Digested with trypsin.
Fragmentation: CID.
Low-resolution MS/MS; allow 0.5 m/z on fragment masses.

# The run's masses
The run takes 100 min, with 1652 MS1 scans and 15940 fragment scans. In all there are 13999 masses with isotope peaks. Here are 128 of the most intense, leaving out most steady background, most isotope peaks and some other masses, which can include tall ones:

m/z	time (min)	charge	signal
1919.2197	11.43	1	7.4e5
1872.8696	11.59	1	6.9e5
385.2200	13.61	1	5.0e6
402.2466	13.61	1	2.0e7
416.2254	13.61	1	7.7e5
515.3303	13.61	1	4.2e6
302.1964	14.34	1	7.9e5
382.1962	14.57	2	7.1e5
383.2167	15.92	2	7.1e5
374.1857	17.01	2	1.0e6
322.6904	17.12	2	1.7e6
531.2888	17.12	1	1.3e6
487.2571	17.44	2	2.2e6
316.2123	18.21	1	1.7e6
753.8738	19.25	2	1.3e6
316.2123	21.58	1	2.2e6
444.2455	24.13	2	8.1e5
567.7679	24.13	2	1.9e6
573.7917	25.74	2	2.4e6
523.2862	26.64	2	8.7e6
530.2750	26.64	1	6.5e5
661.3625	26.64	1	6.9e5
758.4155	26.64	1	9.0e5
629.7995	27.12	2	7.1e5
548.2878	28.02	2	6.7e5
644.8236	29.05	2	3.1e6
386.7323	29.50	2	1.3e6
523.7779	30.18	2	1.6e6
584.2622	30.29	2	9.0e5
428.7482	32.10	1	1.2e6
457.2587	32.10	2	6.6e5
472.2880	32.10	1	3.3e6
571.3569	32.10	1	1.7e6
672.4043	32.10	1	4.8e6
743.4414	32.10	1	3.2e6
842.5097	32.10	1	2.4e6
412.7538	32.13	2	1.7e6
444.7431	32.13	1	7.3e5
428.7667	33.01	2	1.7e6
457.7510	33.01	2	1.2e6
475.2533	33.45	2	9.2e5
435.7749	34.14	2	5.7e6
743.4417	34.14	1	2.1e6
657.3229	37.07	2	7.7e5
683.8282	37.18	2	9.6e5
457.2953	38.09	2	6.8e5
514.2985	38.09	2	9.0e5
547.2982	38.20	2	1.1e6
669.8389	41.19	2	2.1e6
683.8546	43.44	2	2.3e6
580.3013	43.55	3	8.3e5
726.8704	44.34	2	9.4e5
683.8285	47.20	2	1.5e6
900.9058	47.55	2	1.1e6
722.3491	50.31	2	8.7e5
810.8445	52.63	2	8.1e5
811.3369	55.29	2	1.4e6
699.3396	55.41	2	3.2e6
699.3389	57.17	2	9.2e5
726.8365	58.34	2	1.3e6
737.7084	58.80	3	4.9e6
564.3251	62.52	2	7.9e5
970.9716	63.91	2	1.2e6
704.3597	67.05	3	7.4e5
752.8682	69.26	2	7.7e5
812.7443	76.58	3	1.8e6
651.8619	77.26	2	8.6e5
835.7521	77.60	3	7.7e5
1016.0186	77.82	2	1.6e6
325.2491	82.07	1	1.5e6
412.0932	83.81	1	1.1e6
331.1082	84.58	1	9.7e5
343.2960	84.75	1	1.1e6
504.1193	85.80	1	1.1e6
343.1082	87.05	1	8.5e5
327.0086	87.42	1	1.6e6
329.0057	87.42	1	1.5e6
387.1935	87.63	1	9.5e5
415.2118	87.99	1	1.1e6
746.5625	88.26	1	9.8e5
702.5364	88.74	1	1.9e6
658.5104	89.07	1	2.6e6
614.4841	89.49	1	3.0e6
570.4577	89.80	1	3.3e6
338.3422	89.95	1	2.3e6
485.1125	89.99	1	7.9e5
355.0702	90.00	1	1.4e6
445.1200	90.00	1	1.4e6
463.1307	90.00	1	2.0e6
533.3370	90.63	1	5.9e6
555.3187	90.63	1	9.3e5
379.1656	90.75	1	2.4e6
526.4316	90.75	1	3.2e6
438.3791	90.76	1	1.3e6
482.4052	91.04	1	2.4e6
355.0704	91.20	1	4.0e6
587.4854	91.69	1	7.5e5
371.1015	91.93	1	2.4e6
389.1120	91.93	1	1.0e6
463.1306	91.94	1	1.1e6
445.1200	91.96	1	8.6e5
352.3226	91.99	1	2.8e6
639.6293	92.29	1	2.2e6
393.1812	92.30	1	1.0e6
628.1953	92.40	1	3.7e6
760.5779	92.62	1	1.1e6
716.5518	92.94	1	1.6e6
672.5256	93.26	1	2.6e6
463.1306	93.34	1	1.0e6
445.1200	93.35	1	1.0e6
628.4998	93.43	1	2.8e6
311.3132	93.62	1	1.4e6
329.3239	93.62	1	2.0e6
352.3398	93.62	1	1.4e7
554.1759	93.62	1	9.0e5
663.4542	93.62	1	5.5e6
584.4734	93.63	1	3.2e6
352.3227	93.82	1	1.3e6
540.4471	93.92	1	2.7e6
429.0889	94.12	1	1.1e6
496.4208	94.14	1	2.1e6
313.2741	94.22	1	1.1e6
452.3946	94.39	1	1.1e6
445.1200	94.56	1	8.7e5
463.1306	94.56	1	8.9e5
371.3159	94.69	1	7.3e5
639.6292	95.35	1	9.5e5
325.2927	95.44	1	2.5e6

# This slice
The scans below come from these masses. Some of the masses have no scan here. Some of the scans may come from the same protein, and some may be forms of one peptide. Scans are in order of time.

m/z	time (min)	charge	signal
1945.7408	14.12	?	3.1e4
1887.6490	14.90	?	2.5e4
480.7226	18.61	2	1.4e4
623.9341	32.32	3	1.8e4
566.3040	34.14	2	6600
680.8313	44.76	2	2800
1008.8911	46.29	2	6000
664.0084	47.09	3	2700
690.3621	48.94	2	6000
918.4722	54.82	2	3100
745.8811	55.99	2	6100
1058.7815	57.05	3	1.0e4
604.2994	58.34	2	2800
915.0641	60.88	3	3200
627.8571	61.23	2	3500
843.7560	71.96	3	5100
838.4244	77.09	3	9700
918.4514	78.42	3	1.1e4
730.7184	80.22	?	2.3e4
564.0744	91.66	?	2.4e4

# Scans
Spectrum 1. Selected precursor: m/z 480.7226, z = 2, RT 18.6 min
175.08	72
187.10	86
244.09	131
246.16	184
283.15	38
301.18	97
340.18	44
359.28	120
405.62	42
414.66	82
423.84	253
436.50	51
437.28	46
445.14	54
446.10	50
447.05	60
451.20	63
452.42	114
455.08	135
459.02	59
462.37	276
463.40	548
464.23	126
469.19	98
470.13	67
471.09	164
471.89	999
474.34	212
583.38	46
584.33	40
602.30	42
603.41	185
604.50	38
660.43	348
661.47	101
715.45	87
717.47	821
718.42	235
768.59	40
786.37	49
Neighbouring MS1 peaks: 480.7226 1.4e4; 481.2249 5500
Peptide call: GGEGGEDLAR (prob. 99%)
Assigned peaks:
175.08	y(1)
244.09	b(3)
246.16	y(2)
283.15	b(4)-H2O
301.18	b(4)
340.18	b(5)-H2O
359.28	y(3)
423.84	y(8)^2
452.42	y(9)^2
469.19	b(6)-H2O
471.89	prec-H2O^2
474.34	y(4)
602.30	b(7)
603.41	y(5)
604.50	y(5) 13C
660.43	y(6)
661.47	y(6) 13C
715.45	b(8)
717.47	y(7)
718.42	y(7) 13C
786.37	b(9)

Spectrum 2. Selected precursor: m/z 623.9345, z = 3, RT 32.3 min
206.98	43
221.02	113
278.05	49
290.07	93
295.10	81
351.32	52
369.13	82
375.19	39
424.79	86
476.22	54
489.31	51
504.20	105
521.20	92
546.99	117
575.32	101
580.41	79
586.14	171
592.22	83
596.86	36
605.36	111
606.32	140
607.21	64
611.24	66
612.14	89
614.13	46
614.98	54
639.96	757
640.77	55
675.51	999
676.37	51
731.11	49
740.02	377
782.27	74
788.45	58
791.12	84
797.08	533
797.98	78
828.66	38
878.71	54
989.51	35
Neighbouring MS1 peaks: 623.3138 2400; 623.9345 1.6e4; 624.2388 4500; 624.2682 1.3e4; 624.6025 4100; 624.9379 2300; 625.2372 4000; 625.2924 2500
Peptide call: GGYNEAGEDEFPAKDDR (prob. 99%)
Assigned peaks:
278.05	b(3)
290.07	y(2)
351.32	y(6)^2
375.19	b(4)-NH3
424.79	y(7)^2
489.31	y(8)^2
504.20	b(5)-NH3
521.20	b(5)
546.99	y(9)^2
575.32	b(6)-NH3
586.14	y(15)^3 or y(5)-H2O
592.22	b(6)
605.36	y(16)^3
611.24	y(10)^2
639.96	y(11)^2
675.51	y(12)^2
740.02	y(13)^2
791.12	b(15)^2
797.08	y(14)^2

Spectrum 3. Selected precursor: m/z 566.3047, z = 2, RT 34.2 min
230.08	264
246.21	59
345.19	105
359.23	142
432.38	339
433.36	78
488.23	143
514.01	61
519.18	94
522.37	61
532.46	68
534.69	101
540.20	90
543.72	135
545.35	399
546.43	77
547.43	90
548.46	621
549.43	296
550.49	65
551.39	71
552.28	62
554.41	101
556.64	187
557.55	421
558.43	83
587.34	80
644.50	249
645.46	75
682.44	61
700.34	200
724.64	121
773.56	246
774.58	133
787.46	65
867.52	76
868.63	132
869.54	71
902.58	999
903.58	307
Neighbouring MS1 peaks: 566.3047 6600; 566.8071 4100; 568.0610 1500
Peptide call: TQEEVLSVAR (prob. 99%)
Assigned peaks:
230.08	b(2)
246.21	y(2)
345.19	y(3)
359.23	b(3)
432.38	y(4)
433.36	y(4) 13C
488.23	b(4)
545.35	y(5)
546.43	y(5) 13C
557.55	prec-H2O^2
587.34	b(5)
644.50	y(6)
645.46	y(6) 13C
682.44	b(6)-H2O
700.34	b(6)
773.56	y(7)
774.58	y(7) 13C
787.46	b(7)
868.63	b(8)-H2O
902.58	y(8)
903.58	y(8) 13C

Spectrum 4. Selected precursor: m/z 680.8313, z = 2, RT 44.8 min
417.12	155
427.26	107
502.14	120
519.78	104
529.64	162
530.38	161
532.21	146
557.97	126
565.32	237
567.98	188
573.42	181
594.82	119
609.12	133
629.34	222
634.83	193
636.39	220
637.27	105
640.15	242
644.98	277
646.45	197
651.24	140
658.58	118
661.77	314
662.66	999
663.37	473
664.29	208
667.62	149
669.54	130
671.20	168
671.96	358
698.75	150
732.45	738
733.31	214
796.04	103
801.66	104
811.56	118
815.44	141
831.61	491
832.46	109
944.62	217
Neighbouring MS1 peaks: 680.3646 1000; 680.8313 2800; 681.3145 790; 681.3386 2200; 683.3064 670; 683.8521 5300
Peptide call: TGEEIVAEDIER (prob. 99%)
Assigned peaks:
417.12	b(4) or y(3)
530.38	b(5)
532.21	y(4)
629.34	b(6)
671.96	prec-H2O^2
732.45	y(6)
733.31	y(6) 13C
811.56	b(8)-H2O
831.61	y(7)
832.46	y(7) 13C
944.62	y(8) or b(9)

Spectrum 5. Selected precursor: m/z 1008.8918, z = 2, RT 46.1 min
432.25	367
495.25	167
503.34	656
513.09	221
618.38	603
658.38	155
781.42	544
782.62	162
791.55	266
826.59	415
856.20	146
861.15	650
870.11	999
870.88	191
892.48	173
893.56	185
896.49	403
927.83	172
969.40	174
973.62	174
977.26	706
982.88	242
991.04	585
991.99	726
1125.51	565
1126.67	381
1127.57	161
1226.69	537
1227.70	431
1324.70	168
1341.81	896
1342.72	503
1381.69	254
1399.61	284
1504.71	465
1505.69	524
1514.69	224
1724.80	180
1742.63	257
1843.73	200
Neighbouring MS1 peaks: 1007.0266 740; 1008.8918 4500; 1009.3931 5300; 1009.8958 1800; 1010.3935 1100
Peptide call: DYSM(ox)YDTDNDYDAGVTR (prob. 99%)
Assigned peaks:
432.25	y(4)
495.25	b(4)-H2O
503.34	y(5)
513.09	b(4)
618.38	y(6)
658.38	b(5)-H2O
781.42	y(7)
791.55	b(6)
826.59	y(14)^2
870.11	y(15)^2
892.48	b(7)
896.49	y(8)
1125.51	y(10)
1126.67	y(10) 13C
1226.69	y(11)
1227.70	y(11) 13C
1324.70	y(12)-NH3
1341.81	y(12)
1342.72	y(12) 13C
1381.69	b(11)-H2O
1399.61	b(11)
1504.71	y(13)
1505.69	y(13) 13C
1514.69	b(12)
1724.80	b(15)-NH3

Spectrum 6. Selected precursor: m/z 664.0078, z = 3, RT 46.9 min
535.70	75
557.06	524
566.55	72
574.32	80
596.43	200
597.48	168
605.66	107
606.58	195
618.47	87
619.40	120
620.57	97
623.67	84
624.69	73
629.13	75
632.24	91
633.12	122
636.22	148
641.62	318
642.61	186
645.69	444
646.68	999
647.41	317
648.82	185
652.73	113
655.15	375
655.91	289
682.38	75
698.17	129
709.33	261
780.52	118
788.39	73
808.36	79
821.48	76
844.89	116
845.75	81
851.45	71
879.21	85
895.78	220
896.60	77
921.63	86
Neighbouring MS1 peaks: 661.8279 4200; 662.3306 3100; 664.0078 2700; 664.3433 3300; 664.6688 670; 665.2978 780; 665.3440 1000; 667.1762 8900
Peptide call: VTGSTKPEPELAALYEER (prob. 45%) or something else (prob. 55%)
Assigned peaks:
574.32	b(6)
596.43	y(4)
641.62	b(13)^2
698.17	b(14)^2
709.33	y(5) or y(12)^2
780.52	y(6)
851.45	y(7)
895.78	y(16)^2

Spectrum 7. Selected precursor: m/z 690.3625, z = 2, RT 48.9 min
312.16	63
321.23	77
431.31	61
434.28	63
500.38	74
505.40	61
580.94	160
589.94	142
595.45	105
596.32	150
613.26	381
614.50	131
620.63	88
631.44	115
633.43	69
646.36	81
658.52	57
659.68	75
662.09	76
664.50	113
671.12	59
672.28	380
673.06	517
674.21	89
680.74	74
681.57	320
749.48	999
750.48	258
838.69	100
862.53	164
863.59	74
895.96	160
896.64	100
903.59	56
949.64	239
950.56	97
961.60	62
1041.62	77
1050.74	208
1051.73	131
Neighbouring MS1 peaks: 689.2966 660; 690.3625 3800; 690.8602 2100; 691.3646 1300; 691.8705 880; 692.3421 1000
Peptide call: NSQTSIPFALSSK (prob. 99%)
Assigned peaks:
312.16	b(3)-H2O
321.23	y(3)
431.31	b(4)
434.28	y(4)
500.38	b(5)-H2O
505.40	y(5)
580.94	y(11)-H2O^2
589.94	y(11)^2
631.44	b(6)
633.43	y(12)^2
681.57	prec-H2O^2
749.48	y(7)
750.48	y(7) 13C
862.53	y(8)
863.59	y(8) 13C
949.64	y(9)
950.56	y(9) 13C
1041.62	b(10)-H2O
1050.74	y(10)
1051.73	y(10) 13C

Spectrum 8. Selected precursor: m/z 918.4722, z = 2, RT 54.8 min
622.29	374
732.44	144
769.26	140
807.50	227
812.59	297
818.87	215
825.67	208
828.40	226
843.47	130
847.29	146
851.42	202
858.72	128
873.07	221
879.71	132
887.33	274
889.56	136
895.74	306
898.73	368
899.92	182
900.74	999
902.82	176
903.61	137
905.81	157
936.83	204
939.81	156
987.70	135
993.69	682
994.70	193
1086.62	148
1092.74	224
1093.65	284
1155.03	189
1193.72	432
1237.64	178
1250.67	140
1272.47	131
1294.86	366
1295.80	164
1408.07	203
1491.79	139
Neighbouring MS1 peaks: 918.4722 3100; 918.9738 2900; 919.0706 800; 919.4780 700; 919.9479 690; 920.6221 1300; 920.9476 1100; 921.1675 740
Peptide call: GELEITTVNQEYLAQK (prob. 99%)
Assigned peaks:
769.26	y(13)^2
825.67	y(14)^2 or b(8)-H2O
843.47	b(8)
879.71	y(7)
993.69	y(8)
994.70	y(8) 13C
1092.74	y(9)
1193.72	y(10)
1294.86	y(11)
1295.80	y(11) 13C

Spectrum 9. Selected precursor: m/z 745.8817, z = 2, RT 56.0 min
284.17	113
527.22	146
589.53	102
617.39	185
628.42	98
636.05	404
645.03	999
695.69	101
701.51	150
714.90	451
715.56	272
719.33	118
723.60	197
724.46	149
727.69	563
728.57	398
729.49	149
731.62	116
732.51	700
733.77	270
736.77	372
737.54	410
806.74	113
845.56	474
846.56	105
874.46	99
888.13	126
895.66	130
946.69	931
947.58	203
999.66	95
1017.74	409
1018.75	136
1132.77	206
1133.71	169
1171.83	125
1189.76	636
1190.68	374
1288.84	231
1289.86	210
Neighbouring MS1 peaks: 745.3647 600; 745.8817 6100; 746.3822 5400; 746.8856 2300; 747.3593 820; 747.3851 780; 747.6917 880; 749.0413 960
Peptide call: TTVGDATIDEDILK (prob. 99%)
Assigned peaks:
284.17	b(3)-H2O
617.39	y(5)
628.42	b(7)-H2O
645.03	y(12)^2
695.69	y(13)^2
715.56	y(6)-NH3
732.51	y(6)
736.77	prec-H2O^2
845.56	y(7)
846.56	y(7) 13C
874.46	b(9)
946.69	y(8)
947.58	y(8) 13C
999.66	y(9)-H2O
1017.74	y(9)
1018.75	y(9) 13C
1132.77	y(10)
1133.71	y(10) 13C
1171.83	y(11)-H2O
1189.76	y(11)
1190.68	y(11) 13C
1288.84	y(12)
1289.86	y(12) 13C

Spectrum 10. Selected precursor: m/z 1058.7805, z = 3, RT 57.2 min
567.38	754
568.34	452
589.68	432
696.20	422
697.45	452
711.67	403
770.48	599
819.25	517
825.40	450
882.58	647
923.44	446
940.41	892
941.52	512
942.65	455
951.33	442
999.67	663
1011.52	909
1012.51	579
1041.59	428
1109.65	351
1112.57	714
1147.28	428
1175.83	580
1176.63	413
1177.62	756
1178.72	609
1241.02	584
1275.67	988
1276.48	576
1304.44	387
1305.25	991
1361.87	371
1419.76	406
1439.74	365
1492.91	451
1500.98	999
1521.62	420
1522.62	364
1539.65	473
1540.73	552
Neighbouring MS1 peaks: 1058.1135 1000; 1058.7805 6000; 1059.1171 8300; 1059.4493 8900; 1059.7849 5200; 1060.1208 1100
Peptide call: unassigned

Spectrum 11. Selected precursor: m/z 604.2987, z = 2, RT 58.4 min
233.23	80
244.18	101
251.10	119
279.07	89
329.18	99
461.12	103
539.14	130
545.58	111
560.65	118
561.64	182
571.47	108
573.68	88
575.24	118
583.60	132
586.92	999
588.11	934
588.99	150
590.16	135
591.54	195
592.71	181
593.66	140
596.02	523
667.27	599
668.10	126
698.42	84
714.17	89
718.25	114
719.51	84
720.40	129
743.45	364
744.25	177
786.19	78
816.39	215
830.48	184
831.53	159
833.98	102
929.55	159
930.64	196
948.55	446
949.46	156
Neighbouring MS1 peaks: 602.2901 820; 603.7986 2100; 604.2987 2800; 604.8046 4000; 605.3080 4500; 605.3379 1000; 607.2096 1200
Peptide call: none found

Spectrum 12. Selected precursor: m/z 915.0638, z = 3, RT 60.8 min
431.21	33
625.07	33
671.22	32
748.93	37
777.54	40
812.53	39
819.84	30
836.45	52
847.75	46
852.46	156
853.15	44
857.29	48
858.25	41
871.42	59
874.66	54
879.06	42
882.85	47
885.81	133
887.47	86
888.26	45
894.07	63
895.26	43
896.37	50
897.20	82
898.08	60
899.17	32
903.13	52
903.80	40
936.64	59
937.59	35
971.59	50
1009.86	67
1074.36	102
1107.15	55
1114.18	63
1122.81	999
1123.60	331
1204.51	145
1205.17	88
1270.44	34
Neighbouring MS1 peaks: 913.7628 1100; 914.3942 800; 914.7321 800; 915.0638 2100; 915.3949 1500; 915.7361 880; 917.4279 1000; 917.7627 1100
Peptide call: STM(ox)YPEFTGN(deam)NWGLEEDIDHGSAR (prob. 40%) or STM(ox)YPEFTGNN(deam)WGLEEDIDHGSAR (prob. 35%) or STM(ox)YPEFTGNNWGLEEDIDHGSAR selected as M+1 (prob. 10%) or something else (prob. 15%)
Assigned peaks under the best match:
852.46	y(8)-H2O or y(22)^3
857.29	y(15)^2
885.81	y(16)^2
936.64	y(17)^2
1009.86	y(18)^2
1074.36	y(19)^2
1122.81	y(20)^2
1204.51	y(21)^2

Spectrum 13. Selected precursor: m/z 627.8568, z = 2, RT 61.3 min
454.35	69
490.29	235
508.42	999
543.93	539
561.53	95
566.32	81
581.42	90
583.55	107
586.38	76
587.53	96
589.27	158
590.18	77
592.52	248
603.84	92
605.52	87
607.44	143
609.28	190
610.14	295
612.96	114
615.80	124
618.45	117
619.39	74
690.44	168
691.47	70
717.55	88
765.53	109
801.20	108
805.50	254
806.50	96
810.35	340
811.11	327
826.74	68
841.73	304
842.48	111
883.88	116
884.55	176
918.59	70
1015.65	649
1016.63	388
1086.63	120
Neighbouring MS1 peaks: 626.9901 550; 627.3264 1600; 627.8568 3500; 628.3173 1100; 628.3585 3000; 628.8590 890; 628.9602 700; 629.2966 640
Peptide call: APAPIDSIPVFK (prob. 99%)
Assigned peaks:
490.29	y(4)
508.42	y(9)^2
543.93	y(10)^2
586.38	y(5)-NH3
592.52	y(11)^2
690.44	y(6)
691.47	y(6) 13C
765.53	b(8)
805.50	y(7)
806.50	y(7) 13C
918.59	y(8)
1015.65	y(9)
1016.63	y(9) 13C
1086.63	y(10)

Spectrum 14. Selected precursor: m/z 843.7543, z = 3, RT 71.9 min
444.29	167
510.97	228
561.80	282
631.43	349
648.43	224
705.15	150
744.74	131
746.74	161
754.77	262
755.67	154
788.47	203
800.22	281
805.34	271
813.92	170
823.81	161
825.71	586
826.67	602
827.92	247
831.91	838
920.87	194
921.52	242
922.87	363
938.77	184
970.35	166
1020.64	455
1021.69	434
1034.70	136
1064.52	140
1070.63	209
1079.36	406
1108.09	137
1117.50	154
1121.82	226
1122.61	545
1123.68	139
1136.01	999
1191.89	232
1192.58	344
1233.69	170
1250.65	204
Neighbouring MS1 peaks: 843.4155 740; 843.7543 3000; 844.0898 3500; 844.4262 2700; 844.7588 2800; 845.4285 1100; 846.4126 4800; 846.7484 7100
Peptide call: IQGM(ox)NITFVTSAQTDEEGFALLK (prob. 90%)
Assigned peaks:
444.29	y(4)
631.43	b(12)-H2O^2 or y(6)-NH3
648.43	y(6)
705.15	y(13)^2
805.34	y(15)^2
921.52	b(8)
970.35	b(18)^2
1020.64	b(9)
1034.70	b(19)-H2O^2
1079.36	b(20)^2
1122.61	y(10)
1123.68	y(10) 13C
1136.01	b(21)^2
1233.69	y(11)-NH3
1250.65	y(11)

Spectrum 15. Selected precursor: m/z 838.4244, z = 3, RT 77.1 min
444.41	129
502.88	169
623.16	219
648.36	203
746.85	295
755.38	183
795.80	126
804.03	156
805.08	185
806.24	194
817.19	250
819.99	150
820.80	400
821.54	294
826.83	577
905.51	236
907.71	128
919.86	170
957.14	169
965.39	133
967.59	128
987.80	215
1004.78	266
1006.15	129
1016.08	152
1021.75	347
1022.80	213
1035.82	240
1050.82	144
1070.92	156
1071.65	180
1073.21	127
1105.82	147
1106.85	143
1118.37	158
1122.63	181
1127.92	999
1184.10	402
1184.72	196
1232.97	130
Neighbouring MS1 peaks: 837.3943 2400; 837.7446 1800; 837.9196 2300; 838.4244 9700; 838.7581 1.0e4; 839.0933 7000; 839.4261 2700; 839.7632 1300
Compared with scan 14, the neutral mass is about 15.99 Da lighter. The peaks in common include that scan's y(4), y(6) and y(10). Moved by the same mass, divided by the ion's charge: that scan's b(8) to 905.51, b(20)^2 to 1070.92, b(21)^2 to 1127.92.
Peptide call: IQGMNITFVTSAQTDEEGFALLK (prob. 90%)
Assigned peaks:
444.41	y(4)
648.36	y(6)
755.38	y(14)^2
905.51	b(8)
1021.75	y(9)
1022.80	y(9) 13C
1035.82	b(19)^2
1070.92	b(20)^2
1105.82	b(10)
1122.63	y(10)
1127.92	b(21)^2
1184.10	b(22)^2

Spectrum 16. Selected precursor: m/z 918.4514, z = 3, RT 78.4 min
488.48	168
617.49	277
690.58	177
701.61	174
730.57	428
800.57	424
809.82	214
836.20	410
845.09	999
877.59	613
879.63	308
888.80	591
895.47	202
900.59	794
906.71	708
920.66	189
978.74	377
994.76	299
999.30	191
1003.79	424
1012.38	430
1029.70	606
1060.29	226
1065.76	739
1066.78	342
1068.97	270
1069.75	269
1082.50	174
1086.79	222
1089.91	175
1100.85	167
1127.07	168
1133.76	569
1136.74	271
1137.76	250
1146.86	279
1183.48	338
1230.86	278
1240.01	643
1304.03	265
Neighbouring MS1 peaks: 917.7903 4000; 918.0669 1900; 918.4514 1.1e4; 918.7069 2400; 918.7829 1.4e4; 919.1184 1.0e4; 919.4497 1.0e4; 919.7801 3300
Peptide call: GFAWLDTGTHDSLSEASTFIEVIEK (prob. 99%)
Assigned peaks:
488.48	y(4)
617.49	y(5)
690.58	b(6)
701.61	b(13)^2
730.57	y(6)
800.57	b(15)-H2O^2
809.82	b(15)^2
836.20	b(16)-H2O^2
845.09	b(16)^2
877.59	y(7)
879.63	b(17)-H2O^2
888.80	b(17)^2
978.74	y(8)
1003.79	b(19)-H2O^2
1012.38	b(19)^2
1060.29	b(20)-H2O^2
1065.76	y(9)
1066.78	y(9) 13C
1068.97	b(20)^2
1133.76	b(21)^2
1136.74	y(10)
1146.86	y(21)^2
1183.48	b(22)^2
1230.86	b(23)-H2O^2 or y(22)-H2O^2
1240.01	y(22)^2 or b(23)^2

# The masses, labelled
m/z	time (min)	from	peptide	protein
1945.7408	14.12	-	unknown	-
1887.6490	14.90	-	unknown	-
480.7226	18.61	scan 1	GGEGGEDLAR	fhs
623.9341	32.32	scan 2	GGYNEAGEDEFPAKDDR	ABC-type glycerol-3-phosphate transport system, substrate-binding protein (A0A1M6DAI9)
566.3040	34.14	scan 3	TQEEVLSVAR	Alpha-D-xyloside xylohydrolase (A0A1M5ZZU1)
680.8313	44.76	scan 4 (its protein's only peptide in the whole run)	TGEEIVAEDIER	Radical SAM additional 4Fe4S-binding SPASM domain-containing protein (A0A1M5XTA0) (rests on one peptide)
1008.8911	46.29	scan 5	DYSM(ox)YDTDNDYDAGVTR	ABC-type glycerol-3-phosphate transport system, substrate-binding protein (A0A1M5T5D0)
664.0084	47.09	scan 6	VTGSTKPEPELAALYEER (only a guess)	xylB, if the peptide is right
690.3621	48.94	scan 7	NSQTSIPFALSSK	Alpha-D-xyloside xylohydrolase (A0A1M5ZZU1)
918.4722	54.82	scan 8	GELEITTVNQEYLAQK	rfbA
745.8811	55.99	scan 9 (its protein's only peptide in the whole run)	TTVGDATIDEDILK	Oligopeptide transport system ATP-binding protein (A0A1M5QFV2) (rests on one peptide)
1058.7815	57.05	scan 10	unknown	-
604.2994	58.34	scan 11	unknown	-
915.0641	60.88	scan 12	STM(ox)YPEFTGN(deam)NWGLEEDIDHGSAR (uncertain)	Alpha-D-xyloside xylohydrolase (A0A1M5ZZU1)
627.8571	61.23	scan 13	APAPIDSIPVFK	Alpha-D-xyloside xylohydrolase (A0A1M5ZZU1)
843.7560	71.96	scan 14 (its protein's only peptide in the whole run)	IQGM(ox)NITFVTSAQTDEEGFALLK	rplE (rests on one peptide)
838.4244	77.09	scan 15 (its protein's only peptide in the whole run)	IQGMNITFVTSAQTDEEGFALLK	rplE (rests on one peptide)
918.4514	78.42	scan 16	GFAWLDTGTHDSLSEASTFIEVIEK	rfbA
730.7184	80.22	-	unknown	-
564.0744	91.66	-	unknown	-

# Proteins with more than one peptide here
- Scans 3, 7, 12 and 13: 4 peptides of Alpha-D-xyloside xylohydrolase (SAMN02745229_02850, A0A1M5ZZU1, Butyrivibrio fibrisolvens). These scans cover residues 33-56, 162-174, 248-257 and 648-659 of its 661 residues.
- Scans 8 and 16: 2 peptides of Glucose-1-phosphate thymidylyltransferase (rfbA, A0A928BQW9, Xylanibacter ruminicola). These scans cover residues 196-211 and 221-245 of its 290 residues.